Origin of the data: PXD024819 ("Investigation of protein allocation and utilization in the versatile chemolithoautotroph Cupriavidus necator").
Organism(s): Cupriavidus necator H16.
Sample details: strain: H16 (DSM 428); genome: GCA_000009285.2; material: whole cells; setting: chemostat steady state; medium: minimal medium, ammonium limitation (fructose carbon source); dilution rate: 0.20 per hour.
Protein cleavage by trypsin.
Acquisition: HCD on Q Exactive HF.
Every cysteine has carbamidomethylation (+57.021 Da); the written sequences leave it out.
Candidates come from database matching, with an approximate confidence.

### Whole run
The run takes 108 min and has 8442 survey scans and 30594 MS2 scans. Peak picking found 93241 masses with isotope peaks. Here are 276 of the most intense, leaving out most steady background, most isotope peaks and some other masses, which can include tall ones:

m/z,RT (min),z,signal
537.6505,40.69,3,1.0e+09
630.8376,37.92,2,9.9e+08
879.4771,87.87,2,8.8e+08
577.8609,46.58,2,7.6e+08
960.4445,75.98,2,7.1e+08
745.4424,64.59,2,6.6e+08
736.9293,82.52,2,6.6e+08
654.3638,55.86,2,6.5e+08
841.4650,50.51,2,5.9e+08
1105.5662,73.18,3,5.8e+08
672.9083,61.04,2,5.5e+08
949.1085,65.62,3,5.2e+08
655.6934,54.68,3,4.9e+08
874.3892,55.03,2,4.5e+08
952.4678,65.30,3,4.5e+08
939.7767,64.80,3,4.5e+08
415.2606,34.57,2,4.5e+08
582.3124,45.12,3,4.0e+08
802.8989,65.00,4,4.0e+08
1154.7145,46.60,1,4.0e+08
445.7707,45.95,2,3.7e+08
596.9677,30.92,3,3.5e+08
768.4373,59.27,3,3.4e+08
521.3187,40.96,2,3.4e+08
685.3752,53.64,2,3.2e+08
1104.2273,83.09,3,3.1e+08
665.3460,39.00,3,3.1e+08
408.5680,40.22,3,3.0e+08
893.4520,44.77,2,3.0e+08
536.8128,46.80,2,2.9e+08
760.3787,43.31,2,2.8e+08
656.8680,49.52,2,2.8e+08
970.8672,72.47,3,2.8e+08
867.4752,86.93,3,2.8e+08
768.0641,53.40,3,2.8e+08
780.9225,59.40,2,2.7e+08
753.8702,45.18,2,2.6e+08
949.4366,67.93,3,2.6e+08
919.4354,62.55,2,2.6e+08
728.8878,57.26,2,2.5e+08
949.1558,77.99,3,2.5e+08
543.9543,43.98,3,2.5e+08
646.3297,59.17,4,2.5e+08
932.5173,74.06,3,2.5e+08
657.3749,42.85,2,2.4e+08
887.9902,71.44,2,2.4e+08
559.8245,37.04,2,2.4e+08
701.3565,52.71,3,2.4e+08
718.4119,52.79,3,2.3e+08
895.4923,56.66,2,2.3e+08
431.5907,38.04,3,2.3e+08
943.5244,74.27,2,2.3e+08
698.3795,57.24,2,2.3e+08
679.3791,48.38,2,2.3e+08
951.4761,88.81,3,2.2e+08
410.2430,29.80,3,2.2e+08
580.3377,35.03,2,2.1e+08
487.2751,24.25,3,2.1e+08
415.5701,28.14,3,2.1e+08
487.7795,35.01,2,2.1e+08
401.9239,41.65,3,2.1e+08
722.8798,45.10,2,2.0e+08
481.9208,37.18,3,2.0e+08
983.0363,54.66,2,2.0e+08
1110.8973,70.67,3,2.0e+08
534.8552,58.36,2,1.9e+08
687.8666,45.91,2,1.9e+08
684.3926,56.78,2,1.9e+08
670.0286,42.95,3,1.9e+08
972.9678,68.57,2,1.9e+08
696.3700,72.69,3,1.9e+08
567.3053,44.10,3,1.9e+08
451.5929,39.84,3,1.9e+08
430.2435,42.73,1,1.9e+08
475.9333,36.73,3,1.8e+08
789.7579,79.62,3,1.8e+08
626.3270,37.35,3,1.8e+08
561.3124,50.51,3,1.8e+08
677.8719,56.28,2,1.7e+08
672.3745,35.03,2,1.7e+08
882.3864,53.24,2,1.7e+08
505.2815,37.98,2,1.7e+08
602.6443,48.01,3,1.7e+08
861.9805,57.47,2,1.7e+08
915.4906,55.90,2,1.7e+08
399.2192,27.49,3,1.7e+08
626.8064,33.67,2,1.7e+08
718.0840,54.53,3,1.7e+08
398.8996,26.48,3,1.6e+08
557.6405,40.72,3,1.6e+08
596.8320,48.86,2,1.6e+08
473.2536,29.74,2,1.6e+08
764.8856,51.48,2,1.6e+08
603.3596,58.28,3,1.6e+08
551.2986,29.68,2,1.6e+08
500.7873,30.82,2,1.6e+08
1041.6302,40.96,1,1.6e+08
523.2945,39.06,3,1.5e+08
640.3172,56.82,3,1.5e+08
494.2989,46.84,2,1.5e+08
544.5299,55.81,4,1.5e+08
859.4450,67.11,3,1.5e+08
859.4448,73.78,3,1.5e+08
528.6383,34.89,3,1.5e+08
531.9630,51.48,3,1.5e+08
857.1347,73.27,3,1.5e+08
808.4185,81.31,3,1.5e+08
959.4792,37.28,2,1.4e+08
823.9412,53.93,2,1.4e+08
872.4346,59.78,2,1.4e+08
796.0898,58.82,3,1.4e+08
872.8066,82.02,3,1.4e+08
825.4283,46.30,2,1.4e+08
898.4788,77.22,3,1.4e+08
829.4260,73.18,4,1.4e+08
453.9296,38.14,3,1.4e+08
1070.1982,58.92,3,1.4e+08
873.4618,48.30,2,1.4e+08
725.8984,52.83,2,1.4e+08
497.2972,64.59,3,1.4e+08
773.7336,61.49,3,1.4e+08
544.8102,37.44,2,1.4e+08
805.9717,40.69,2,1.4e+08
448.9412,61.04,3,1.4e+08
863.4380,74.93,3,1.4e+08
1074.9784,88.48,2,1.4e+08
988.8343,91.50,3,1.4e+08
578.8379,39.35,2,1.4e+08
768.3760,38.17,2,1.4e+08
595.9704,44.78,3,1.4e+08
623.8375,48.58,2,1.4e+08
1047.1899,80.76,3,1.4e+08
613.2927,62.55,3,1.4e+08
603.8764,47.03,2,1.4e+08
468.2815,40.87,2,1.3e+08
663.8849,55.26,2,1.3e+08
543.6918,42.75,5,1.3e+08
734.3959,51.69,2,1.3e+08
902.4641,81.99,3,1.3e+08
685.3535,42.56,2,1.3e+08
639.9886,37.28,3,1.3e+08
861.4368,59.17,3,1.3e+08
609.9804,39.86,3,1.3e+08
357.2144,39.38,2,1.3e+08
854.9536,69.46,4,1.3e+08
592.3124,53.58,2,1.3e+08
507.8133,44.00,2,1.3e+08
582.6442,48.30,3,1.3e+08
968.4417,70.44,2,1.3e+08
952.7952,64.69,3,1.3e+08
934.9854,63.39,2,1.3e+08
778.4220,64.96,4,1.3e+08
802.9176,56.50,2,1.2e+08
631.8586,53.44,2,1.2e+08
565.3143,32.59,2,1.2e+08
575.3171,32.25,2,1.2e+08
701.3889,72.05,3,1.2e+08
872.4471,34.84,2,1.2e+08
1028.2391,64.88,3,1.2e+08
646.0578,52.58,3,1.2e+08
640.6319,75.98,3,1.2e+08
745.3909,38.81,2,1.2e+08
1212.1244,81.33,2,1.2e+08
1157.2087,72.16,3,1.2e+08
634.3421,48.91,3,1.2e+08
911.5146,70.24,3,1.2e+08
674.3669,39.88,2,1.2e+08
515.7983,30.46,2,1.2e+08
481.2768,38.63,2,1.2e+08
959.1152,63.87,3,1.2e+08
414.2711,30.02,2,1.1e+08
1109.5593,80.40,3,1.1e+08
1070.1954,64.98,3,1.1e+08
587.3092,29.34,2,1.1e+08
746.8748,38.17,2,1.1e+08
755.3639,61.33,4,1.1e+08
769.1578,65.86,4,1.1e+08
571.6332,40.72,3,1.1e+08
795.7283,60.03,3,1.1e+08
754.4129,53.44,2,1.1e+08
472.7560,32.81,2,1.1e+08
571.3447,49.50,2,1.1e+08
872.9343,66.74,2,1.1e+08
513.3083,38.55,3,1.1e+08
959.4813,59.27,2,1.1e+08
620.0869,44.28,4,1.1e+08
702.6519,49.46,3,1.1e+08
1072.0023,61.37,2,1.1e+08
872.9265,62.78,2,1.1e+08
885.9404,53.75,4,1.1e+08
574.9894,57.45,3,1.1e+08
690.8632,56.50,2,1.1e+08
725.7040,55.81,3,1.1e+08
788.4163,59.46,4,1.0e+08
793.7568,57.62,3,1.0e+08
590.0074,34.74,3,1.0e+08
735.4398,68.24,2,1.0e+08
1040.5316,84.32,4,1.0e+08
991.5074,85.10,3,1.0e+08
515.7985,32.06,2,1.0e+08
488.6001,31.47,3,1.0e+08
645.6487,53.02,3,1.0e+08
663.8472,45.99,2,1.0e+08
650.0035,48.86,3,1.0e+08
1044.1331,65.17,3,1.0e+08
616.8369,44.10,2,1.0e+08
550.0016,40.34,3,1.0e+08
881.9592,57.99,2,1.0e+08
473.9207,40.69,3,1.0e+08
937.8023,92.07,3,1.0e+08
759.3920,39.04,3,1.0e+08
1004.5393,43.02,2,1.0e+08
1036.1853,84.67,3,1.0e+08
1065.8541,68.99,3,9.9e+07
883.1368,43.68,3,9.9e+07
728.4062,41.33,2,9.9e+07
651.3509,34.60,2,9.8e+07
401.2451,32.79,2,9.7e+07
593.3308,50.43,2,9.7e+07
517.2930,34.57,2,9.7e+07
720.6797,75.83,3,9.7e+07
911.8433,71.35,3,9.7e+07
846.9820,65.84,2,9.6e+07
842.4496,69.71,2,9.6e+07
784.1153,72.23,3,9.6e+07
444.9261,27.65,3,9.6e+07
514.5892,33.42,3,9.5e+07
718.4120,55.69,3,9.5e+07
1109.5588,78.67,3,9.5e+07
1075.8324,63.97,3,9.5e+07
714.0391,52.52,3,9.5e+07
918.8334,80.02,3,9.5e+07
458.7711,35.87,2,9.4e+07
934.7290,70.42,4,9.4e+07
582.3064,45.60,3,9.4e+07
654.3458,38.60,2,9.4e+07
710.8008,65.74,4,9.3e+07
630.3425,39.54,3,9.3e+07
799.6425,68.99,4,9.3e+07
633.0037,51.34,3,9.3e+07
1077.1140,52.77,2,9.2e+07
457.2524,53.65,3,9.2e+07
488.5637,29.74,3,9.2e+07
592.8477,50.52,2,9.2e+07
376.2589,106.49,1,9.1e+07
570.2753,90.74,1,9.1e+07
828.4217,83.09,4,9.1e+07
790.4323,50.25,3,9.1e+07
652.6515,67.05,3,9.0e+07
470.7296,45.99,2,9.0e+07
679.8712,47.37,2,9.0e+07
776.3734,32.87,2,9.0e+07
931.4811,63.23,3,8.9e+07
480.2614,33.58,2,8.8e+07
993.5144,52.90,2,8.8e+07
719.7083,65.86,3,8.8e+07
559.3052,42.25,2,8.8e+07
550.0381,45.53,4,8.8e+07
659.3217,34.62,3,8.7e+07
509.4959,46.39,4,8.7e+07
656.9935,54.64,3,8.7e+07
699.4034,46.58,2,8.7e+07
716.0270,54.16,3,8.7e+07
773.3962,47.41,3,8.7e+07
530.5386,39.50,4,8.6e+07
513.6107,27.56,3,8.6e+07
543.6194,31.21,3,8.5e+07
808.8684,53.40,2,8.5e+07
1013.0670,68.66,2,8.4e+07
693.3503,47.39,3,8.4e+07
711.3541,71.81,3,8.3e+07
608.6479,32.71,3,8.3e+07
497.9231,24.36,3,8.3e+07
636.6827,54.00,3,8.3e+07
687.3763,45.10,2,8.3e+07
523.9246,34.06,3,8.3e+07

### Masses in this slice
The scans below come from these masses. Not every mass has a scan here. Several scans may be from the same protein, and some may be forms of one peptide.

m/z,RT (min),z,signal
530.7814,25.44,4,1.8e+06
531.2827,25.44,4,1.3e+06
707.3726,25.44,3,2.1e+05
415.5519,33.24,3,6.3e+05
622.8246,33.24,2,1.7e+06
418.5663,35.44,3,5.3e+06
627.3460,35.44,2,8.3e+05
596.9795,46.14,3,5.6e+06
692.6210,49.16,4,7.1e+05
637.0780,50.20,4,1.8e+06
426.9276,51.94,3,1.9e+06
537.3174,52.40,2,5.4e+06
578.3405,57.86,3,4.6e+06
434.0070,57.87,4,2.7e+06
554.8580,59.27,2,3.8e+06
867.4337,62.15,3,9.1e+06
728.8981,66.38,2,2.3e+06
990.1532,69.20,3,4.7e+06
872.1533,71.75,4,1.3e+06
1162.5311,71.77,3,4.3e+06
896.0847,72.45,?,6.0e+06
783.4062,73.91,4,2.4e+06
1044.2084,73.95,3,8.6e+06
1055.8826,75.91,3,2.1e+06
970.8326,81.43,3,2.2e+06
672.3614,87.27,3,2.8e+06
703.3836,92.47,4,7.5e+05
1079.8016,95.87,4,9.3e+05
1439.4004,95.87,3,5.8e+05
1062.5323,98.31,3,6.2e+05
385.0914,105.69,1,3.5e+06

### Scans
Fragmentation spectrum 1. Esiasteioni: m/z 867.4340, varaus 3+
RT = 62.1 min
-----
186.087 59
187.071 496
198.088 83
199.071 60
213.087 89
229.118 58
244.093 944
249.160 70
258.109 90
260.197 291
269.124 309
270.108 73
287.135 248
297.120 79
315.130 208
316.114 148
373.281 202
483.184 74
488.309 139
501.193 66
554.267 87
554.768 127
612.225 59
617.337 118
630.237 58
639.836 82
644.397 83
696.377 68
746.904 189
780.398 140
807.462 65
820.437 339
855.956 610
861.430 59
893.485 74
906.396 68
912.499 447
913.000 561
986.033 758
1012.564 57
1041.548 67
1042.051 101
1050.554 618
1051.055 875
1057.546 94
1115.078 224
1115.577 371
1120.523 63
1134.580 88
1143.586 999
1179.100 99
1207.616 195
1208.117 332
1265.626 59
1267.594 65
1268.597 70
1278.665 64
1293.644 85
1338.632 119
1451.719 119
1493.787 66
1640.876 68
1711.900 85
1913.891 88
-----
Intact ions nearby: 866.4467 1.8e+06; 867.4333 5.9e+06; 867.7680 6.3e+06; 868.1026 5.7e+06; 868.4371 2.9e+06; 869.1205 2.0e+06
Proposed sequence: ADGAGEEFLAFTLGREEYGVDILK
Estimated probability: 0.99
Peak assignments: 186.087 is internal GAG; 187.071 is b2; 229.118 is internal DI; 244.093 is b3; 258.109 is internal AGE; 260.197 is y2; 287.135 is a4; 297.120 is b4-H2O; 315.130 is b4; 316.114 is internal GEE; 373.281 is y3; 483.184 is b6-H2O; 488.309 is y4; 501.193 is b6; 612.225 is b7-H2O; 630.237 is b7; 639.836 is y11 2+; 644.397 is y6; 696.377 is y12 2+; 746.904 is y13 2+; 807.462 is y7; 820.437 is y14 2+; 855.956 is y15 2+; 861.430 is precursor-H2O 3+; 912.499 is y16 2+; 913.000 is y16 2+ M+1; 986.033 is y17 2+; 1041.548 is y18-H2O 2+; 1042.051 is y18-H2O 2+ M+1; 1050.554 is y18 2+; 1051.055 is y18 2+ M+1; 1115.078 is y19 2+; 1115.577 is y19 2+ M+1; 1134.580 is y20-H2O 2+; 1143.586 is y20 2+; 1179.100 is y21 2+; 1207.616 is y22 2+; 1208.117 is y22 2+ M+1; 1278.665 is y11

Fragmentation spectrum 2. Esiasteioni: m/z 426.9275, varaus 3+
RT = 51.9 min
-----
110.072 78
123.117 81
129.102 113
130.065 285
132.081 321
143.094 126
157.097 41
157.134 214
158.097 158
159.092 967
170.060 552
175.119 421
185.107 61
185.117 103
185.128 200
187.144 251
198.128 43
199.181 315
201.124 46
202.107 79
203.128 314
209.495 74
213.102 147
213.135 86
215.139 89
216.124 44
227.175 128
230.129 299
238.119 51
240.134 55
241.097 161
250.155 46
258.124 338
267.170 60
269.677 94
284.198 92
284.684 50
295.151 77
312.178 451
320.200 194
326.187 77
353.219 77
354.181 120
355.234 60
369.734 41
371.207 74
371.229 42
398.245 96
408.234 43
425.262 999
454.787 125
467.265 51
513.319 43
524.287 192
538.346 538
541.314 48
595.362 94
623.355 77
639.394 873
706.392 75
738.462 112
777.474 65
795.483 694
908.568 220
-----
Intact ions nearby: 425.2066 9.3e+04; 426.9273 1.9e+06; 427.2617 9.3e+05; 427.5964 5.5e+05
Proposed sequence: WALLGVTIIHR
Estimated probability: 0.99
Peak assignments: 110.072 is Imm-H; 129.102 is internal GV-CO; 157.097 is internal GV; 157.134 is internal AL-CO; 159.092 is Imm-W; 175.119 is y1; 185.128 is internal AL; 187.144 is internal TI-CO; 199.181 is internal LL-CO; 201.124 is internal VT; 213.135 is y3 2+; 215.139 is internal TI; 227.175 is internal LL; 230.129 is a2; 258.124 is b2; 269.677 is y4 2+; 284.198 is internal LLG; 295.151 is y2-NH3; 312.178 is y2; 320.200 is y5 2+; 355.234 is internal ALLG; 369.734 is y6 2+; 371.207 is b3; 371.229 is internal LGVT; 398.245 is y7 2+; 408.234 is y3-NH3; 425.262 is y3; 454.787 is y8 2+; 513.319 is a5; 538.346 is y4; 541.314 is b5; 639.394 is y5; 738.462 is y6; 777.474 is y7-H2O; 795.483 is y7; 908.568 is y8

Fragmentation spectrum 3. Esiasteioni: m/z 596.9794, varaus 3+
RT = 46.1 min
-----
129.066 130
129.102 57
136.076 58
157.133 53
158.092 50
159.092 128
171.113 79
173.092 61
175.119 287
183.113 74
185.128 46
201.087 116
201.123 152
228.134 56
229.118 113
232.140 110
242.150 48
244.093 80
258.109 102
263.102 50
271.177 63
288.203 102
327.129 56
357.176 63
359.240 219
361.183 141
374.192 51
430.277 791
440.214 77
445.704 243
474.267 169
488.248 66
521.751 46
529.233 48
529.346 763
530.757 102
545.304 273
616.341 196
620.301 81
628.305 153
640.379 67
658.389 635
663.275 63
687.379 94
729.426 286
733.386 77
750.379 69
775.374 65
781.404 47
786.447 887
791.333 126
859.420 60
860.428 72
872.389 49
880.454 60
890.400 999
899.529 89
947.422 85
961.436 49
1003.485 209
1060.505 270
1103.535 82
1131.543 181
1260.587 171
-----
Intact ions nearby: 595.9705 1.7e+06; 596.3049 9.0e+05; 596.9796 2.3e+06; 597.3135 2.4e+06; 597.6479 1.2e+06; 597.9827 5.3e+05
Proposed sequence: VQREDFDLGAEVAALR
Estimated probability: 0.99
Peak assignments: 129.066 is internal GA; 157.133 is internal AL-CO; 158.092 is y1-NH3; 171.113 is internal LG; 173.092 is internal AE-CO; 175.119 is y1; 185.128 is internal AL; 201.087 is internal AE; 201.123 is internal DL-CO; 228.134 is b2; 229.118 is internal DL; 242.150 is internal LGA; 258.109 is internal GAE; 263.102 is internal DF; 271.177 is y2-NH3; 288.203 is y2; 357.176 is internal DLGA; 359.240 is y3; 430.277 is y4; 445.704 is b7 2+; 521.751 is b9-H2O 2+; 529.233 is internal QRED; 529.346 is y5; 530.757 is b9 2+; 628.305 is b5; 640.379 is y6-H2O; 658.389 is y6; 729.426 is y7; 775.374 is b6; 781.404 is y14 2+; 786.447 is y8; 872.389 is b7-H2O; 890.400 is b7; 899.529 is y9; 1003.485 is b8; 1060.505 is b9; 1131.543 is b10; 1260.587 is b11
Likely co-fragmented peptide: ENTIIIDGAGDAAAIEGR/3 at m/z 595.97, with 232.140 is y2; 244.093 is b2; 361.183 is y3; 474.267 is y4; 545.304 is y5; 616.341 is y6; 687.379 is y7

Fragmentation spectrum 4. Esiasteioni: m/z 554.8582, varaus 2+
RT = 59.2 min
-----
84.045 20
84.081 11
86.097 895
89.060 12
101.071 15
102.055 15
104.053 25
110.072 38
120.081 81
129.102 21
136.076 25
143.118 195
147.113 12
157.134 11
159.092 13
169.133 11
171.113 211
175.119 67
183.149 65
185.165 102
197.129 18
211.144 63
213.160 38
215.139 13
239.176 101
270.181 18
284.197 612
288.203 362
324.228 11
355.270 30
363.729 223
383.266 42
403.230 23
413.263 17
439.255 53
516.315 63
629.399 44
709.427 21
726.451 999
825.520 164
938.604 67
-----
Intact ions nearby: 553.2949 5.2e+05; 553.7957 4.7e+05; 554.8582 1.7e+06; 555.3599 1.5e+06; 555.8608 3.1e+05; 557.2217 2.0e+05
Proposed sequence: GIIVPIIDLR
Estimated probability: 0.99
Peak assignments: 86.097 is Imm-L/I; 143.118 is a2; 169.133 is internal VP-CO; 171.113 is b2; 175.119 is y1; 183.149 is internal PI-CO; 185.165 is internal IV-CO; 197.129 is internal VP; 211.144 is internal PI; 213.160 is internal IV; 284.197 is b3; 288.203 is y2; 324.228 is internal PII; 355.270 is a4; 363.729 is y6 2+; 383.266 is b4; 403.230 is y3; 413.263 is y7 2+; 439.255 is internal PIID; 516.315 is y4; 629.399 is y5; 709.427 is y6-NH3; 726.451 is y6; 825.520 is y7; 938.604 is y8

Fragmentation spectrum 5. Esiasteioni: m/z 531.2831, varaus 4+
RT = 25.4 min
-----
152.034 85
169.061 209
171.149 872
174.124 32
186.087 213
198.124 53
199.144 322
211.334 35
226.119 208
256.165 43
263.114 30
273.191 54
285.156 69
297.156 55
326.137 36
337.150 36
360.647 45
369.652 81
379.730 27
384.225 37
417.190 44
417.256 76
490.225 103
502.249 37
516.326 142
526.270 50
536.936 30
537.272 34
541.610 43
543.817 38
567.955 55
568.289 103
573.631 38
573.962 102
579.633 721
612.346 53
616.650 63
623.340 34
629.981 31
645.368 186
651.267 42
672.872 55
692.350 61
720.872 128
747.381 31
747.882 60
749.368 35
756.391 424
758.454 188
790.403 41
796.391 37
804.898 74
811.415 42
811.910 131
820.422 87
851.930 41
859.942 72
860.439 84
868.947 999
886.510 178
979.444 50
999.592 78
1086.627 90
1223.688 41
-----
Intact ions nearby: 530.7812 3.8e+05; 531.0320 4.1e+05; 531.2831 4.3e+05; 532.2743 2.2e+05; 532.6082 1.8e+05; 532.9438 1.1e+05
Proposed sequence: VVGQPQAGCHSLQLEVNRK at M+2
Estimated probability: 0.99
Peak assignments: 171.149 is a2; 186.087 is internal GQ; 198.124 is internal QP-CO; 199.144 is b2; 226.119 is internal QP; 256.165 is b3; 285.156 is internal VGQ; 297.156 is internal PQA; 379.730 is y6 2+; 384.225 is b4; 417.256 is y3; 516.326 is y4; 543.817 is y9 2+; 579.633 is y15 3+; 612.346 is y10 2+; 645.368 is y5; 651.267 is internal PQAGCH; 720.872 is y12 2+; 747.381 is y13-H2O 2+; 747.882 is y13-NH3 2+; 756.391 is y13 2+; 758.454 is y6; 811.415 is y14-H2O 2+; 811.910 is y14-NH3 2+; 820.422 is y14 2+; 859.942 is y15-H2O 2+; 860.439 is y15-NH3 2+; 868.947 is y15 2+; 886.510 is y7; 999.592 is y8; 1086.627 is y9; 1223.688 is y10

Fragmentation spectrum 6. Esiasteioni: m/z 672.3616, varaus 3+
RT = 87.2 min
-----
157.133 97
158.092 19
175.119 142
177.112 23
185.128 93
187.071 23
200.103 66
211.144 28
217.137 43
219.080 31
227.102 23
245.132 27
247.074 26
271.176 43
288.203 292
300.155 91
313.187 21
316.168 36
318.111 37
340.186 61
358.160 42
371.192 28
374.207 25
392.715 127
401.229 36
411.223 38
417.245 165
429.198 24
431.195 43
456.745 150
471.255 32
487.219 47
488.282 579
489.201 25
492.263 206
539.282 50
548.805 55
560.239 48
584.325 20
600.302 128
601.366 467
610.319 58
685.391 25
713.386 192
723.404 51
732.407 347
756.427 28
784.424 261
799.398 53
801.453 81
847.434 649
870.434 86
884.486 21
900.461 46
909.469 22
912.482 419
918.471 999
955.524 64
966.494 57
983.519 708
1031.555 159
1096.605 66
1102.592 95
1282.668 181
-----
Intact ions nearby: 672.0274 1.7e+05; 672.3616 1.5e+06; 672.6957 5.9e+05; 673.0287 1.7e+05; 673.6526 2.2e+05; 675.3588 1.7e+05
Proposed sequence: LPYPELAQAIADMLAELR at M+1
Estimated probability: 0.95
Peak assignments: 157.133 is internal LA-CO; 158.092 is y1-NH3; 175.119 is y1; 185.128 is internal LA; 187.071 is internal AD; 200.103 is internal AQ; 211.144 is b2; 217.137 is internal ML-CO; 219.080 is internal DM-CO; 227.102 is internal PE; 245.132 is internal ML; 247.074 is internal DM; 271.176 is y2-NH3; 288.203 is y2; 300.155 is internal IAD; 313.187 is internal LAQ; 316.168 is internal MLA; 318.111 is internal ADM; 340.186 is internal PEL; 371.192 is internal AIAD; 374.207 is b3; 411.223 is internal PELA; 417.245 is y3; 431.195 is internal IADM; 471.255 is b4; 487.219 is internal PYPE; 488.282 is y4; 539.282 is internal PELAQ; 600.302 is b5; 601.366 is y5; 610.319 is internal PELAQA; 685.391 is a6; 713.386 is b6; 732.407 is y6; 756.427 is a7; 784.424 is b7; 847.434 is y7; 884.486 is a8; 900.461 is y8-H2O; 912.482 is b8; 918.471 is y8; 955.524 is a9; 966.494 is b9-NH3; 983.519 is b9; 1031.555 is y9; 1096.605 is b10; 1102.592 is y10; 1282.668 is b12

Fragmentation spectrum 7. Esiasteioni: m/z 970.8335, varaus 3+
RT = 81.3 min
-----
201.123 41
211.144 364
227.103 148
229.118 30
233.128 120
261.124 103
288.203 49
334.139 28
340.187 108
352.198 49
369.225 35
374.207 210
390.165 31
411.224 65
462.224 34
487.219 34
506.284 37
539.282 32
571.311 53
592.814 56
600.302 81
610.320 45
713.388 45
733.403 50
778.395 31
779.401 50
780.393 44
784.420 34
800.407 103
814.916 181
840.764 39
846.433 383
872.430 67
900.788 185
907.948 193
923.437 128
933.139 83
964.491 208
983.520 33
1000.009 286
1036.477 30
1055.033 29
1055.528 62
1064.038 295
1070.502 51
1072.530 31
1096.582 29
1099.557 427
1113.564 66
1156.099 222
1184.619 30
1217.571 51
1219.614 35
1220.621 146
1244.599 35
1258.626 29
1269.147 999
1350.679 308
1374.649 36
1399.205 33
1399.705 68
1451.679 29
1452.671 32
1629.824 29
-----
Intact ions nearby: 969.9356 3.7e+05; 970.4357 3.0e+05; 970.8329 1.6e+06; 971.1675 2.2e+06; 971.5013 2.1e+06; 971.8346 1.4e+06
Proposed sequence: LPYPELAQAIADMLAELRDGTAMAPPR
Estimated probability: 0.99
Peak assignments: 211.144 is b2; 227.103 is internal PE; 233.128 is internal PY-CO; 261.124 is internal PY; 340.187 is internal PEL; 352.198 is y3-NH3; 369.225 is y3; 374.207 is b3; 390.165 is internal YPE; 411.224 is internal PELA; 487.219 is internal PYPE; 539.282 is internal PELAQ; 592.814 is y11 2+; 600.302 is b5; 610.320 is internal PELAQA; 713.388 is b6; 784.420 is b7; 800.407 is y8; 814.916 is y15 2+; 846.433 is y24 3+; 872.430 is y16 2+; 900.788 is y25 3+; 907.948 is y17 2+; 933.139 is y26 3+; 964.491 is y18 2+; 983.520 is b9; 1000.009 is y19 2+; 1055.033 is y20-H2O 2+; 1055.528 is y20-NH3 2+; 1064.038 is y20 2+; 1099.557 is y21 2+; 1156.099 is y22 2+; 1184.619 is y11; 1220.621 is y23 2+; 1269.147 is y24 2+; 1350.679 is y25 2+; 1399.205 is y26 2+; 1399.705 is y26 2+ M+1

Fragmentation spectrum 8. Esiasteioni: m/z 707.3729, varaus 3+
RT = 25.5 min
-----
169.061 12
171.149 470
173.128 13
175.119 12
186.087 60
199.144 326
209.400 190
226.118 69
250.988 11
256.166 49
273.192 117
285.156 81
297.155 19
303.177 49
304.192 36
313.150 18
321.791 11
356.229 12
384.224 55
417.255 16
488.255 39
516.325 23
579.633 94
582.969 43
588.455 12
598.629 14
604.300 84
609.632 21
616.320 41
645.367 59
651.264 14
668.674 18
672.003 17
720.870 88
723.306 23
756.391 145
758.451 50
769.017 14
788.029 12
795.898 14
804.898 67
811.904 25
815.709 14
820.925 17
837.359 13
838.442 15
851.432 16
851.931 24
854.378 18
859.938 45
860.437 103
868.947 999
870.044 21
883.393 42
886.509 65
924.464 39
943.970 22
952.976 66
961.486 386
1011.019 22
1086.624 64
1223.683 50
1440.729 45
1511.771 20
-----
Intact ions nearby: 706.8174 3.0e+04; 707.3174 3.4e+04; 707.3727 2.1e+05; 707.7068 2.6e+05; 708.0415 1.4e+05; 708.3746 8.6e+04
Proposed sequence: VVGQPQAGCHSLQLEVNRK
Estimated probability: 0.99
Peak assignments: 171.149 is a2; 186.087 is internal GQ; 199.144 is b2; 226.118 is internal QP; 256.166 is b3; 285.156 is internal VGQ; 297.155 is internal PQA; 356.229 is a4; 384.224 is b4; 417.255 is y3; 516.325 is y4; 645.367 is y5; 651.264 is internal PQAGCH; 720.870 is y12 2+; 756.391 is y13 2+; 758.451 is y6; 811.904 is y14-NH3 2+; 859.938 is y15-H2O 2+; 860.437 is y15-NH3 2+; 868.947 is y15 2+; 886.509 is y7; 924.464 is y16-NH3 2+; 952.976 is y17-NH3 2+; 961.486 is y17 2+; 1011.019 is y18 2+; 1086.624 is y9; 1223.683 is y10; 1440.729 is y12; 1511.771 is y13

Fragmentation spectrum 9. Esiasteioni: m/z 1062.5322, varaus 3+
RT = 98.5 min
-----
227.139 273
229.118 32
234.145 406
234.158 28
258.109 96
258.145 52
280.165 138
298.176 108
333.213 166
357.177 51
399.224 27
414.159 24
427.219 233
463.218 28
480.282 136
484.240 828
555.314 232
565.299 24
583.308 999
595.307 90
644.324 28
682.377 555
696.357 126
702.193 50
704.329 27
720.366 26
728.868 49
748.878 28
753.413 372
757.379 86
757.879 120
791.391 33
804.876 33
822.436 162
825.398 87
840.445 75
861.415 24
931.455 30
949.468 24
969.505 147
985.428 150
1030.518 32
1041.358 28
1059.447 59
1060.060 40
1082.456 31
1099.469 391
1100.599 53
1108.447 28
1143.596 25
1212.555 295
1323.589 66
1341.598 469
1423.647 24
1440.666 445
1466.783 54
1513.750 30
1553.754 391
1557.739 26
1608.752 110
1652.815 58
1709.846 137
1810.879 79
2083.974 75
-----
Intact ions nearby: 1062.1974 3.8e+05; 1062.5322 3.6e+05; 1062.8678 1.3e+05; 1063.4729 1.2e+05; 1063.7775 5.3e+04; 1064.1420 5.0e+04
Proposed sequence: unknown

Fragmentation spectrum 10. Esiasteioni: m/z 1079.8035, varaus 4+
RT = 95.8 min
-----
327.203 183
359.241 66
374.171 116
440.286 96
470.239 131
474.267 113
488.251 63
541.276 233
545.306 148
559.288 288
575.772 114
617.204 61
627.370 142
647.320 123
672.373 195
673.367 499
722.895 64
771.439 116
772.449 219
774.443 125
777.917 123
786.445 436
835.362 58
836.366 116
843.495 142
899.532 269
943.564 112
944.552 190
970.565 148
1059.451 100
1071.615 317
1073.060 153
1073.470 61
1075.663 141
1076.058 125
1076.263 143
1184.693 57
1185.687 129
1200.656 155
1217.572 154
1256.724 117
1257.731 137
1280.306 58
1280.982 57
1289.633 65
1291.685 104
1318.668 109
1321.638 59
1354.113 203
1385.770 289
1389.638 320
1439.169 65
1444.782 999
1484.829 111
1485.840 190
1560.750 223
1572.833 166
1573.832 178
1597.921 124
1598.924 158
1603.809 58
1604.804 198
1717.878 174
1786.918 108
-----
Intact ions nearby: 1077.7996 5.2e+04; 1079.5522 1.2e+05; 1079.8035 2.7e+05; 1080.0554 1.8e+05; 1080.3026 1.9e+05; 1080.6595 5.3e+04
Proposed sequence: LLADTLFGIEDEAGDLLQAGIDWADVQPFETAILQADAIR at M+2
Estimated probability: 0.90
Peak assignments: 359.241 is y3; 374.171 is internal PFE; 474.267 is y4; 545.306 is y5; 627.370 is b6; 673.367 is y6; 722.895 is y13 2+; 774.443 is b7; 777.917 is y14-H2O 2+; 786.445 is y7; 899.532 is y8; 944.552 is b9; 970.565 is y9; 1071.615 is y10; 1200.656 is y11; 1444.782 is y13; 1560.750 is b15; 1572.833 is y14; 1573.832 is y14 M+1; 1786.918 is b17

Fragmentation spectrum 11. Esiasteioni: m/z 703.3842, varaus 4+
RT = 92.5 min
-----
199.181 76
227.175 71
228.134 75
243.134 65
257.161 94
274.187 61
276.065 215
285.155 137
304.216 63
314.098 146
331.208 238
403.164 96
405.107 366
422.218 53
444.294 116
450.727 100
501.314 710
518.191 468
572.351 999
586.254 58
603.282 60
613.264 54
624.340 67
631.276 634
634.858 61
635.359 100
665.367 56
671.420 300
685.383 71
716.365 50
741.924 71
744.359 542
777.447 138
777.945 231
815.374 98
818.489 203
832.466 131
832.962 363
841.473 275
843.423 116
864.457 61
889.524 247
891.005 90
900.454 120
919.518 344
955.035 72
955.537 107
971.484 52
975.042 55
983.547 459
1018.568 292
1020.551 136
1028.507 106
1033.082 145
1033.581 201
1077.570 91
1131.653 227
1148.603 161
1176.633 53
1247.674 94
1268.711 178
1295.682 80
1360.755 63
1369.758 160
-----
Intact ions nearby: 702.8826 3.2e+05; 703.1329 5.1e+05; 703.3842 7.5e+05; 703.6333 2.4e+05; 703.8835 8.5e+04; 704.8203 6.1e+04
Proposed sequence: DCELLIVGAGVQALTHLEAFVAGLGVR at M+2
Estimated probability: 0.99
Peak assignments: 199.181 is internal LL-CO; 227.175 is internal LL; 228.134 is internal VQ; 243.134 is internal EL; 257.161 is y2-NH3; 274.187 is y2; 276.065 is b2; 285.155 is internal GVQ; 331.208 is y3; 403.164 is internal CEL; 405.107 is b3; 444.294 is y4; 501.314 is y5; 518.191 is b4; 572.351 is y6; 603.282 is a5; 613.264 is b5-H2O; 631.276 is b5; 634.858 is y12 2+; 635.359 is y12 2+ M+1; 671.420 is y7; 685.383 is y13 2+; 716.365 is a6; 741.924 is y14 2+; 744.359 is b6; 777.447 is y15 2+; 777.945 is y15 2+ M+1; 818.489 is y8; 832.466 is y16-H2O 2+; 832.962 is y16-NH3 2+; 841.473 is y16 2+; 843.423 is b7; 889.524 is y9; 891.005 is y17 2+; 900.454 is b8; 919.518 is y18 2+; 955.035 is y19 2+; 955.537 is y19 2+ M+1; 971.484 is b9; 975.042 is y20-NH3 2+; 983.547 is y20 2+; 1018.568 is y10; 1028.507 is b10; 1033.082 is y21 2+; 1033.581 is y21 2+ M+1; 1131.653 is y11; 1268.711 is y12; 1369.758 is y13

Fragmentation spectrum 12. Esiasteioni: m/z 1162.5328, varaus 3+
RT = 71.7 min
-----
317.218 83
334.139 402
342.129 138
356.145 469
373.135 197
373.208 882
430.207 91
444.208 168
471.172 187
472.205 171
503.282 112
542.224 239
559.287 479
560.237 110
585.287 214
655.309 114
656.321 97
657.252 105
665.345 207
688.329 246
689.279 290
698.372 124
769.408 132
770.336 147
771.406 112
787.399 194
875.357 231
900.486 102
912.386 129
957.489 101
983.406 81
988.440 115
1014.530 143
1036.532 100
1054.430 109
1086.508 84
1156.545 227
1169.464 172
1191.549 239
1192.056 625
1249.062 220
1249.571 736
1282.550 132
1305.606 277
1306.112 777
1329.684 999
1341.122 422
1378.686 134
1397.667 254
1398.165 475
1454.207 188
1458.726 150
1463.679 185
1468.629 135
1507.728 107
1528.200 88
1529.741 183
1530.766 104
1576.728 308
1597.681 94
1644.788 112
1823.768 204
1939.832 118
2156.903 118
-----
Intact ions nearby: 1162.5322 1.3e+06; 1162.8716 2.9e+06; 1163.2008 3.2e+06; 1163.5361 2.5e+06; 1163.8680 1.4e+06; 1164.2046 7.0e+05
Proposed sequence: FADPEEWIDAGFRDCFAEPAFNLVEWPEK
Estimated probability: 0.99
Peak assignments: 334.139 is b3; 342.129 is internal DPE; 356.145 is internal PEE; 373.208 is y3; 430.207 is internal PAFN; 471.172 is internal DPEE; 542.224 is b5-H2O; 559.287 is y4; 560.237 is b5; 655.309 is internal PEEWI; 665.345 is y11 2+; 688.329 is y5; 689.279 is b6; 770.336 is internal PEEWID; 787.399 is y6; 875.357 is b7; 900.486 is y7; 988.440 is b8; 1014.530 is y8; 1156.545 is y19 2+; 1192.056 is y20 2+; 1249.571 is y21 2+; 1306.112 is y22 2+; 1329.684 is y11; 1458.726 is y12; 1463.679 is y24 2+; 1528.200 is y25 2+; 1576.728 is y26 2+; 2156.903 is b18

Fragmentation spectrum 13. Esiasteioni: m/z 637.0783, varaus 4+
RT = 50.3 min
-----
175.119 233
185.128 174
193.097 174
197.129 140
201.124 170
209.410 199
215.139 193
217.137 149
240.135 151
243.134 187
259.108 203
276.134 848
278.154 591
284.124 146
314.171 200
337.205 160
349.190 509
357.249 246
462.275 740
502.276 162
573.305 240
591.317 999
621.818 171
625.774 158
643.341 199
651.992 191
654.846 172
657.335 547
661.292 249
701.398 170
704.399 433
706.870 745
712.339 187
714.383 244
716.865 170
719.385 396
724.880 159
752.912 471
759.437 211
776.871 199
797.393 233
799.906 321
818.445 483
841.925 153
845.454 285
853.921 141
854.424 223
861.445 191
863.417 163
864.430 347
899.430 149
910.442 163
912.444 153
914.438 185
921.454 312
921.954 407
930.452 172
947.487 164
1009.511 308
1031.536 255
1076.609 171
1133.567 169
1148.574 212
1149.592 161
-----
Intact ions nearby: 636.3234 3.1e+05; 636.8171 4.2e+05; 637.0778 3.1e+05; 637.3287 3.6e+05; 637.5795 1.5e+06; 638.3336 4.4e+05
Proposed sequence: FQKPTVFEQHAVWENLELAMK
Estimated probability: 0.99
Peak assignments: 185.128 is internal LA; 201.124 is internal TV; 215.139 is internal LE-CO; 243.134 is internal LE; 259.108 is b2-NH3; 276.134 is b2; 278.154 is y2; 314.171 is internal ELA; 349.190 is y3; 462.275 is y4; 573.305 is y5-H2O; 591.317 is y5; 621.818 is b10 2+; 657.335 is b11 2+; 701.398 is b6; 704.399 is y6; 706.870 is b12 2+; 799.906 is b13 2+; 818.445 is y7; 864.430 is b14 2+; 912.444 is b15-H2O 2+; 914.438 is y15-NH3 2+; 921.454 is b15 2+; 921.954 is b15 2+ M+1; 930.452 is y8-NH3; 947.487 is y8; 1133.567 is y9

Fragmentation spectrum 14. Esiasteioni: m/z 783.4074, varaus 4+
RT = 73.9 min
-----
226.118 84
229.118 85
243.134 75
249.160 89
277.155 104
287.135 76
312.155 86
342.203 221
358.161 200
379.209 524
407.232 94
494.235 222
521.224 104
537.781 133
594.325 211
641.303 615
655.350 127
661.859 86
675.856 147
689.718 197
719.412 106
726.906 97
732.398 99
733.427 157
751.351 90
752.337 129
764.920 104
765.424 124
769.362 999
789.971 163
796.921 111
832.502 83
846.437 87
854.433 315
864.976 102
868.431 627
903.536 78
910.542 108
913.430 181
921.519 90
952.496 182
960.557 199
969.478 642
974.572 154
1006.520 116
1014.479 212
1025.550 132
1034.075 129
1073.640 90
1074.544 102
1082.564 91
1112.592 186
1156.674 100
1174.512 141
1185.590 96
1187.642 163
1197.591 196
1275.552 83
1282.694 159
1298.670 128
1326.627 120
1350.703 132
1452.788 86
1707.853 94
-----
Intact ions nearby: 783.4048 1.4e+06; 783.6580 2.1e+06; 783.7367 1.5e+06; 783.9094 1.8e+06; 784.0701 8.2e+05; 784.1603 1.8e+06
Proposed sequence: IVEPGTIDVSHGPILYLEDLTVQFDGFR
Estimated probability: 0.90
Peak assignments: 229.118 is internal VE; 243.134 is internal LE; 249.160 is internal LY-CO; 277.155 is internal LY; 342.203 is b3; 358.161 is internal LED; 379.209 is y3; 494.235 is y4; 521.224 is internal YLED; 641.303 is y5; 751.351 is y6-H2O; 752.337 is y6-NH3; 764.920 is b15 2+; 765.424 is b15 2+ M+1; 769.362 is y6; 868.431 is y7; 969.478 is y8; 1006.520 is y27 3+; 1082.564 is y9; 1197.591 is y10; 1326.627 is y11

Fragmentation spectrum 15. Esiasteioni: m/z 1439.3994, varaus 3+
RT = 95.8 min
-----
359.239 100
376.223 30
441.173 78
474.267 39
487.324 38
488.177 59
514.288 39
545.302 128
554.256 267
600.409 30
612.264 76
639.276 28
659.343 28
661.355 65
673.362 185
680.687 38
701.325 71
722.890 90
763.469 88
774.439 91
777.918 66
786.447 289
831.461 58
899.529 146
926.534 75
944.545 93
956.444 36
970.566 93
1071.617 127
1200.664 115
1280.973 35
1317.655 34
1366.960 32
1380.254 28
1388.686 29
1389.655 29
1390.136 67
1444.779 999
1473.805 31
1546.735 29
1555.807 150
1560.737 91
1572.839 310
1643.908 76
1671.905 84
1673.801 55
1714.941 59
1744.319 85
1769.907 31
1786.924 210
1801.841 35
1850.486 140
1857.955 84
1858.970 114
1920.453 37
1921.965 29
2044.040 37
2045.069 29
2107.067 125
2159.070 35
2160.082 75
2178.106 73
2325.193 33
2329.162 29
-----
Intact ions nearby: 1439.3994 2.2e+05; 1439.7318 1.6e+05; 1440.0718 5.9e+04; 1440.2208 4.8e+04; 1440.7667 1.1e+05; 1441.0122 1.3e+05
Proposed sequence: LLADTLFGIEDEAGDLLQAGIDWADVQPFETAILQADAIR at M+2
Estimated probability: 0.98
Peak assignments: 359.239 is y3; 474.267 is y4; 488.177 is internal DWAD; 514.288 is b5; 545.302 is y5; 659.343 is internal PFETAI; 673.362 is y6; 722.890 is y13 2+; 774.439 is b7; 777.918 is y14-H2O 2+; 786.447 is y7; 831.461 is b8; 899.529 is y8; 926.534 is b9-H2O; 944.545 is b9; 970.566 is y9; 1071.617 is y10; 1200.664 is y11; 1317.655 is b12; 1388.686 is b13; 1444.779 is y13; 1555.807 is y14-NH3; 1560.737 is b15; 1572.839 is y14; 1671.905 is y15; 1673.801 is b16; 1769.907 is y16-NH3; 1786.924 is b17; 1857.955 is y17; 1858.970 is y17 M+1; 2044.040 is y18; 2159.070 is y19; 2160.082 is y19 M+1; 2329.162 is y21

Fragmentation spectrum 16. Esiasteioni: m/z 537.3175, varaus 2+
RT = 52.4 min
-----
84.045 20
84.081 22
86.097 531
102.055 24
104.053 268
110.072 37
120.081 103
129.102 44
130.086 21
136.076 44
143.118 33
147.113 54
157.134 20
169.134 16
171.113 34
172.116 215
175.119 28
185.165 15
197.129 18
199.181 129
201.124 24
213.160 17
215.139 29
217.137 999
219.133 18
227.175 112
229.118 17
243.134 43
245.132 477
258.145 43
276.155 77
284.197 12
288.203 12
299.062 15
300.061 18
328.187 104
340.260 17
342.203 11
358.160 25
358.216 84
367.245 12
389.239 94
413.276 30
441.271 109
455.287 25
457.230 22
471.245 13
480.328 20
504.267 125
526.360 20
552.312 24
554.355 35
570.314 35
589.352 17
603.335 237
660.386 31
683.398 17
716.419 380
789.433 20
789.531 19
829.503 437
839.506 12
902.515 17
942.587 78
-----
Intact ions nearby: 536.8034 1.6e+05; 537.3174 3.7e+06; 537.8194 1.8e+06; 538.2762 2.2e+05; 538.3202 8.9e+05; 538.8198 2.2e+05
Proposed sequence: MLILVDIEK
Estimated probability: 0.99
Peak assignments: 84.045 is Imm-E-H2O; 84.081 is Imm-K-NH3; 86.097 is Imm-L/I; 102.055 is Imm-E; 104.053 is Imm-M; 129.102 is y1-H2O; 130.086 is y1-NH3; 147.113 is y1; 185.165 is internal LV-CO; 199.181 is internal LI-CO; 201.124 is internal DI-CO; 213.160 is internal LV; 215.139 is internal IE-CO; 217.137 is a2; 227.175 is internal LI; 229.118 is internal DI; 243.134 is internal IE; 245.132 is b2; 258.145 is y2-H2O; 276.155 is y2; 328.187 is internal LVD; 340.260 is internal LIL; 358.160 is internal DIE; 358.216 is b3; 389.239 is y3; 441.271 is internal ILVD; 457.230 is internal VDIE; 504.267 is y4; 603.335 is y5; 716.419 is y6; 829.503 is y7; 942.587 is y8

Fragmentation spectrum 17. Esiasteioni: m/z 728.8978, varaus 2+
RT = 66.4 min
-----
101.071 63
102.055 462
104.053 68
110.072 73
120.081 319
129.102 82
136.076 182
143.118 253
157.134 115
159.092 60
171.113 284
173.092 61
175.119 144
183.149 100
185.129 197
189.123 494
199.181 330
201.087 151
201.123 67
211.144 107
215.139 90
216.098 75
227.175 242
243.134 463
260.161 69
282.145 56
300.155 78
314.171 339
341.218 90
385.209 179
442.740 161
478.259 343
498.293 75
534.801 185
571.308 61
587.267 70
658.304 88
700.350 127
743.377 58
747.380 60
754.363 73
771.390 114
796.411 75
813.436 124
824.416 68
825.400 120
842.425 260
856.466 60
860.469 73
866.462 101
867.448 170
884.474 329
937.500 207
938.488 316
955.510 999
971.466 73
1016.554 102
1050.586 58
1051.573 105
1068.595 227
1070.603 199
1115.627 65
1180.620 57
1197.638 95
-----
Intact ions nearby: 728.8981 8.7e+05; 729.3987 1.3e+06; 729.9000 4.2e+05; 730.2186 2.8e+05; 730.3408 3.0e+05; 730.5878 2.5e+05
Proposed sequence: LLNTEELAALEAVA
Estimated probability: 0.99
Peak assignments: 102.055 is Imm-E; 157.134 is internal LA-CO; 171.113 is y2-H2O; 173.092 is internal EA-CO; 185.129 is internal LA; 189.123 is y2; 199.181 is a2; 201.087 is internal EA; 215.139 is internal EL-CO; 216.098 is internal NT; 227.175 is b2; 243.134 is internal EL; 260.161 is y3; 282.145 is internal EAV-H2O; 300.155 is internal EAV; 314.171 is internal ELA; 341.218 is b3; 385.209 is internal ELAA; 571.308 is b5; 700.350 is b6; 796.411 is b7-NH3; 813.436 is b7; 866.462 is b8-H2O; 867.448 is b8-NH3; 884.474 is b8; 937.500 is b9-H2O; 938.488 is b9-NH3; 955.510 is b9; 1050.586 is b10-H2O; 1051.573 is b10-NH3; 1068.595 is b10; 1180.620 is b11-NH3; 1197.638 is b11

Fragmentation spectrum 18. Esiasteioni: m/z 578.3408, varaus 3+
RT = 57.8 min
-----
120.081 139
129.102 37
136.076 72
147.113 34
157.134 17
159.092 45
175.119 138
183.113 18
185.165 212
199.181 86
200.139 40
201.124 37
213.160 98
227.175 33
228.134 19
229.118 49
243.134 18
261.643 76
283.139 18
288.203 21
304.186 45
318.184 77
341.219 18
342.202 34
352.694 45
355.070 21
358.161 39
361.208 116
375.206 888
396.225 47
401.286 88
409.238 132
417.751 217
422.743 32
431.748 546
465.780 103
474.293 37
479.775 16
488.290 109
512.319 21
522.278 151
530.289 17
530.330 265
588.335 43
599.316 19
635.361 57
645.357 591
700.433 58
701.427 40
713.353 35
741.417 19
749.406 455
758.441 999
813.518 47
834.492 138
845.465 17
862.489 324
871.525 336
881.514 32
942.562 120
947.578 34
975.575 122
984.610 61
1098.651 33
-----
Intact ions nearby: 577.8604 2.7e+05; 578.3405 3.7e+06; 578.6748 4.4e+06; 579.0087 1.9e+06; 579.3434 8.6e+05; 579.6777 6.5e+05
Proposed sequence: LRHDLNLLLDELLR
Estimated probability: 0.99
Peak assignments: 175.119 is y1; 199.181 is internal LL-CO; 200.139 is internal LN-CO; 201.124 is internal DL-CO; 227.175 is internal LL; 228.134 is internal LN; 229.118 is internal DL; 243.134 is internal EL; 261.643 is b4 2+; 288.203 is y2; 318.184 is b5 2+; 341.219 is internal LNL; 342.202 is internal LLD; 358.161 is internal LDE; 375.206 is b6 2+; 401.286 is y3; 422.743 is b7-H2O 2+; 431.748 is b7 2+; 479.775 is b8-NH3 2+; 488.290 is b8 2+; 512.319 is y4-H2O; 522.278 is b4; 530.330 is y4; 635.361 is b5; 645.357 is y5; 741.417 is y6-NH3; 749.406 is b6; 758.441 is y6; 834.492 is a7; 845.465 is b7-NH3; 862.489 is b7; 871.525 is y7; 947.578 is a8; 975.575 is b8; 984.610 is y8; 1098.651 is y9

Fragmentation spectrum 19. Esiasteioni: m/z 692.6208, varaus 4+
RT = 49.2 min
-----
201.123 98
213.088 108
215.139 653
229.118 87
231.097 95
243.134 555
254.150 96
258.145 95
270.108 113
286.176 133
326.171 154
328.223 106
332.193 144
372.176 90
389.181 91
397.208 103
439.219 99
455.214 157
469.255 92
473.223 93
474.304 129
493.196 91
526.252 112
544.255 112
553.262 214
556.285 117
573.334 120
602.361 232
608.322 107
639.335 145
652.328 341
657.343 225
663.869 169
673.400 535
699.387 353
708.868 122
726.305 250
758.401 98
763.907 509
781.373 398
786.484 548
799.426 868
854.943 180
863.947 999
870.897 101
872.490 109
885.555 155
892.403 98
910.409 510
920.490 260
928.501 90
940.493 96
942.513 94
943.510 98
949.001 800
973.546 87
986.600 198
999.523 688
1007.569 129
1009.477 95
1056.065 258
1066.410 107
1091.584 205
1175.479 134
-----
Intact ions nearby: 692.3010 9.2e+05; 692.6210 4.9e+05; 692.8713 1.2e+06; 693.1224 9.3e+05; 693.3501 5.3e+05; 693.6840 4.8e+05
Proposed sequence: IEETLALTGLEAEAYRPAGLLSHGQK
Estimated probability: 0.99
Peak assignments: 201.123 is internal LS; 213.088 is internal ET-H2O; 215.139 is a2; 231.097 is internal ET; 243.134 is b2; 258.145 is y2-NH3; 286.176 is internal TLA; 332.193 is y3; 372.176 is b3; 455.214 is b4-H2O; 469.255 is y4; 473.223 is b4; 556.285 is y5; 573.334 is y11-H2O 2+; 639.335 is b6-H2O; 657.343 is b6; 663.869 is y12 2+; 699.387 is y13 2+; 763.907 is y14 2+; 799.426 is y15 2+; 854.943 is y16-H2O 2+; 863.947 is y16 2+; 920.490 is y17 2+; 928.501 is b9; 940.493 is y18-NH3 2+; 949.001 is y18 2+; 999.523 is y19 2+; 1007.569 is y10; 1056.065 is y20 2+; 1091.584 is y21 2+

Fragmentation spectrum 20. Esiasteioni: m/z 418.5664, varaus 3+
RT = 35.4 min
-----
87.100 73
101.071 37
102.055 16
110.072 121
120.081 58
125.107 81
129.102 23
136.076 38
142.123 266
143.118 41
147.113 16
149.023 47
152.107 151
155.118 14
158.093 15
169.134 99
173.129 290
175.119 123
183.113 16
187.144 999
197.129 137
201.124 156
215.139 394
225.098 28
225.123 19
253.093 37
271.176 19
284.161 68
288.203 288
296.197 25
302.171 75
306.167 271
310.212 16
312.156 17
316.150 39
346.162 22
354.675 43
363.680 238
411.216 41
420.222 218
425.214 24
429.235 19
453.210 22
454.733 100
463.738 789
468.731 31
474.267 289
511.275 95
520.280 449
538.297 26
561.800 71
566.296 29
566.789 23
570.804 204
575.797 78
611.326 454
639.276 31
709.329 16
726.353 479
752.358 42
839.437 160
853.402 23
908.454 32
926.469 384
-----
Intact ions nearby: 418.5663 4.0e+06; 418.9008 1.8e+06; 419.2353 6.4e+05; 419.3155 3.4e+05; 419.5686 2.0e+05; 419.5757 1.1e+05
Proposed sequence: LTLSIDHGELR
Estimated probability: 0.99
Peak assignments: 102.055 is Imm-E; 110.072 is Imm-H; 158.093 is y1-NH3; 173.129 is internal LS-CO; 175.119 is y1; 183.113 is internal LS-H2O; 187.144 is a2; 197.129 is b2-H2O; 201.124 is internal LS; 215.139 is b2; 225.098 is internal DH-CO; 253.093 is internal DH; 271.176 is y2-NH3; 284.161 is internal TLS-H2O; 288.203 is y2; 302.171 is internal TLS; 306.167 is y5 2+; 310.212 is b3-H2O; 316.150 is internal SID; 354.675 is y6-H2O 2+; 363.680 is y6 2+; 411.216 is y7-H2O 2+; 420.222 is y7 2+; 429.235 is internal LSID; 453.210 is internal SIDH; 454.733 is y8-H2O 2+; 463.738 is y8 2+; 474.267 is y4; 511.275 is y9-H2O 2+; 520.280 is y9 2+; 561.800 is y10-H2O 2+; 570.804 is y10 2+; 611.326 is y5; 709.329 is y6-NH3; 726.353 is y6; 839.437 is y7; 908.454 is y8-H2O; 926.469 is y8

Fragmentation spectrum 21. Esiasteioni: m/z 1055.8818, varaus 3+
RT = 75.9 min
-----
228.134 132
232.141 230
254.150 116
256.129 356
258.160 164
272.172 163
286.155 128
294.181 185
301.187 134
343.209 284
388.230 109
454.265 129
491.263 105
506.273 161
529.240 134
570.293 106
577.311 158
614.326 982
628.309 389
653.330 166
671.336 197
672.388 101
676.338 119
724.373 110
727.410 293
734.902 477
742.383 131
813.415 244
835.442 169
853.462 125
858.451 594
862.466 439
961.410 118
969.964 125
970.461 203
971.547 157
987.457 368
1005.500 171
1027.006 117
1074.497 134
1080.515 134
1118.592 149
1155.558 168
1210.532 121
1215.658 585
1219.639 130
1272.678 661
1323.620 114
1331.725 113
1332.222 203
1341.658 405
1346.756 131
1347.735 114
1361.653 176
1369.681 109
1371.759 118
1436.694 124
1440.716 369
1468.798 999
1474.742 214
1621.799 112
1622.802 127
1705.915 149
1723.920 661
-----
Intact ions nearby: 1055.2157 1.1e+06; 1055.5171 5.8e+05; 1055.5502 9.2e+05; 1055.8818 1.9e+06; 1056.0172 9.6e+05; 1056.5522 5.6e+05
Proposed sequence: WVGADVPDFPLTAAPGTPVGPFIMLPEGVGR at M+2
Estimated probability: 0.99
Peak assignments: 228.134 is internal VGA; 232.141 is y2; 254.150 is internal PVG; 256.129 is internal PGT; 258.160 is a2; 286.155 is b2; 388.230 is y4; 454.265 is internal PLTAA; 529.240 is b5; 570.293 is internal PDFPL; 614.326 is y6; 628.309 is b6; 671.336 is internal PDFPLT; 727.410 is y7; 734.902 is y14 2+; 853.462 is y17-H2O 2+; 858.451 is y8; 862.466 is y17 2+; 987.457 is b9; 1215.658 is y11; 1272.678 is y12; 1369.681 is b13; 1440.716 is b14; 1468.798 is y14; 1705.915 is y17-H2O; 1723.920 is y17

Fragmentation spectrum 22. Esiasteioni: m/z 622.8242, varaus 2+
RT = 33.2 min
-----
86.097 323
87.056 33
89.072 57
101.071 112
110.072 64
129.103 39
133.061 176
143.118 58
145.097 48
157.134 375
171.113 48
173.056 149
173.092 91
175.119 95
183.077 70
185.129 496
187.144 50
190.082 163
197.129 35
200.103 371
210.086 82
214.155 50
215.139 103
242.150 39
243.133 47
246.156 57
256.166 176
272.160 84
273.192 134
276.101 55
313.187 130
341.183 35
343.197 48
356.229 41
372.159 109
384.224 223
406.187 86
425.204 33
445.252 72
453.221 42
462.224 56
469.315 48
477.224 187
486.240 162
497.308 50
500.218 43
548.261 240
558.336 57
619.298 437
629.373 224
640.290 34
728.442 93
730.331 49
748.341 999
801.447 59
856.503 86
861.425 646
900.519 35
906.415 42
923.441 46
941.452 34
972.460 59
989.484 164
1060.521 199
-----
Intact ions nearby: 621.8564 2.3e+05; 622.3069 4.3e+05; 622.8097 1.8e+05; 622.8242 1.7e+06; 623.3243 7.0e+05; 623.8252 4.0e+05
Proposed sequence: ALAQIEAAACAR
Estimated probability: 0.99
Peak assignments: 86.097 is Imm-L/I; 101.071 is Imm-Q; 157.134 is a2; 175.119 is y1; 185.129 is b2; 200.103 is internal AQ; 214.155 is internal QI-CO; 215.139 is internal IE-CO; 242.150 is internal QI; 243.133 is internal IE; 246.156 is y2; 256.166 is b3; 313.187 is internal LAQ; 356.229 is a4; 384.224 is b4; 406.187 is y3; 469.315 is a5; 477.224 is y4; 486.240 is y9-H2O 2+; 497.308 is b5; 548.261 is y5; 619.298 is y6; 730.331 is y7-H2O; 748.341 is y7; 861.425 is y8; 972.460 is y9-NH3; 989.484 is y9; 1060.521 is y10

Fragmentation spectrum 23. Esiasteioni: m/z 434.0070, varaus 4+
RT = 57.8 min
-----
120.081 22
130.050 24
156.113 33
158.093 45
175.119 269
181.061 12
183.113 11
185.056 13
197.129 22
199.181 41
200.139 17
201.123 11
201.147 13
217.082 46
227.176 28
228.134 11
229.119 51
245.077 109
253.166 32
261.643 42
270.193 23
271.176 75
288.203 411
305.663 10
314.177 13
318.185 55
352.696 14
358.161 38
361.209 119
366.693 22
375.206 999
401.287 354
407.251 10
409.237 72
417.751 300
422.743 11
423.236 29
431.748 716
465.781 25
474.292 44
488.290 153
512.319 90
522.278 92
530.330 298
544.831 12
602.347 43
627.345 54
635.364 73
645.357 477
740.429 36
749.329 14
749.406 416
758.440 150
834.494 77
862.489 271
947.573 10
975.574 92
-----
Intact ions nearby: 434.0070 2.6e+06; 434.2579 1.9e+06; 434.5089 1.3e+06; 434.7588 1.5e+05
The same neutral mass as scan 18, at another charge and at about the same time. Shared peaks include scan 18's b8, b8 2+, y1, y2, y3, y4, y5 and y6.
Proposed sequence: LRHDLNLLLDELLR
Estimated probability: 0.99
Peak assignments: 158.093 is y1-NH3; 175.119 is y1; 199.181 is internal LL-CO; 200.139 is internal LN-CO; 201.123 is internal DL-CO; 201.147 is y3 2+; 217.082 is internal DE-CO; 227.176 is internal LL; 228.134 is internal LN; 229.119 is internal DL; 245.077 is internal DE; 253.166 is b2-NH3; 261.643 is b4 2+; 270.193 is b2; 271.176 is y2-NH3; 288.203 is y2; 314.177 is y5-H2O 2+; 318.185 is b5 2+; 358.161 is internal LDE; 366.693 is b6-NH3 2+; 375.206 is b6 2+; 401.287 is y3; 407.251 is b3; 422.743 is b7-H2O 2+; 423.236 is b7-NH3 2+; 431.748 is b7 2+; 488.290 is b8 2+; 512.319 is y4-H2O; 522.278 is b4; 530.330 is y4; 544.831 is b9 2+; 602.347 is b10 2+; 627.345 is y5-H2O; 635.364 is b5; 645.357 is y5; 740.429 is y6-H2O; 749.406 is b6; 758.440 is y6; 834.494 is a7; 862.489 is b7; 947.573 is a8; 975.574 is b8

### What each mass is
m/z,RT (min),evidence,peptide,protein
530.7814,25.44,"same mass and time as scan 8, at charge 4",VVGQPQAGCHSLQLEVNRK,hutG2
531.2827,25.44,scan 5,VVGQPQAGCHSLQLEVNRK at M+2,hutG2
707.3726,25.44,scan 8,VVGQPQAGCHSLQLEVNRK,hutG2
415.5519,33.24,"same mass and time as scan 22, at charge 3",ALAQIEAAACAR,moaE
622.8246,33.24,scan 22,ALAQIEAAACAR,moaE
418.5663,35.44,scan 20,LTLSIDHGELR,urtD
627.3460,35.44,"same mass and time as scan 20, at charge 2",LTLSIDHGELR,urtD
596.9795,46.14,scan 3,VQREDFDLGAEVAALR,moaE
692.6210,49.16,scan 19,IEETLALTGLEAEAYRPAGLLSHGQK,urtD
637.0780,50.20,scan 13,FQKPTVFEQHAVWENLELAMK,urtD
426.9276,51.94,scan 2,WALLGVTIIHR,moaE
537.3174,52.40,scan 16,MLILVDIEK,cheW3
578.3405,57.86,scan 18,LRHDLNLLLDELLR,hutG2
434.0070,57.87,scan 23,LRHDLNLLLDELLR,hutG2
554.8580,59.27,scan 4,GIIVPIIDLR,cheW3
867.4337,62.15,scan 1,ADGAGEEFLAFTLGREEYGVDILK,cheW3
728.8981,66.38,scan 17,LLNTEELAALEAVA,cheW3
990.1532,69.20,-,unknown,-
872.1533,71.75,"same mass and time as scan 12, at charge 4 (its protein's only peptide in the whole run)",FADPEEWIDAGFRDCFAEPAFNLVEWPEK,tsaE (rests on one peptide)
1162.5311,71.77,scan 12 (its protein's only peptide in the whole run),FADPEEWIDAGFRDCFAEPAFNLVEWPEK,tsaE (rests on one peptide)
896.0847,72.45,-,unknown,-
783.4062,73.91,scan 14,IVEPGTIDVSHGPILYLEDLTVQFDGFR,urtD
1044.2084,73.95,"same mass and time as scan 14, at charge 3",IVEPGTIDVSHGPILYLEDLTVQFDGFR,urtD
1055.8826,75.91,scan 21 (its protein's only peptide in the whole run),WVGADVPDFPLTAAPGTPVGPFIMLPEGVGR at M+2,fdoG (rests on one peptide)
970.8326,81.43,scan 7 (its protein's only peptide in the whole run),LPYPELAQAIADMLAELRDGTAMAPPR,Delta(1)-pyrroline-2-carboxylate reductase family protein (Q0K5J1) (rests on one peptide)
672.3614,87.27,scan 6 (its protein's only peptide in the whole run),LPYPELAQAIADMLAELR at M+1,Delta(1)-pyrroline-2-carboxylate reductase family protein (Q0K5J1) (rests on one peptide)
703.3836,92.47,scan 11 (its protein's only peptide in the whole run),DCELLIVGAGVQALTHLEAFVAGLGVR at M+2,Delta(1)-pyrroline-2-carboxylate reductase family protein (Q0K5J1) (rests on one peptide)
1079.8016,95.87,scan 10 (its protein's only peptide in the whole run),LLADTLFGIEDEAGDLLQAGIDWADVQPFETAILQADAIR at M+2,Delta(1)-pyrroline-2-carboxylate reductase family protein (Q0K5J1) (rests on one peptide)
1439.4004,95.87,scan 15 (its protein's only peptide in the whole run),LLADTLFGIEDEAGDLLQAGIDWADVQPFETAILQADAIR at M+2,Delta(1)-pyrroline-2-carboxylate reductase family protein (Q0K5J1) (rests on one peptide)
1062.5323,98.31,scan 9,unknown,-
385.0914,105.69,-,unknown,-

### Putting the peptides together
- Scans 1, 4, 16 and 17: 4 peptides of Chemotaxis protein CheW (cheW3, Q0K4P2). These scans cover residues 7-30, 58-67 and 136-158 of its 158 residues.
- Scans 2, 3 and 22: 3 peptides of Molybdopterin synthase catalytic subunit (moaE, Q0K9G2). These scans cover residues 5-20 and 60-82 of its 172 residues.
- Scans 5, 8, 18 and 23: 2 peptides of N-formylglutamate amidohydrolase (hutG2, Q0KCM1). These scans cover residues 237-255 and 272-285 of its 295 residues.
- Scans 6, 7, 10, 11 and 15: 4 peptides of Delta(1)-pyrroline-2-carboxylate reductase family protein (H16_A3673, Q0K5J1). These scans cover residues 15-41, 130-156 and 250-289 of its 317 residues.
- Scans 13, 14, 19 and 20: 4 peptides of ABC-type transporter, ATPase component: HAAT family (urtD, Q0KCQ2). These scans cover residues 21-48, 53-63, 120-140 and 161-186 of its 282 residues.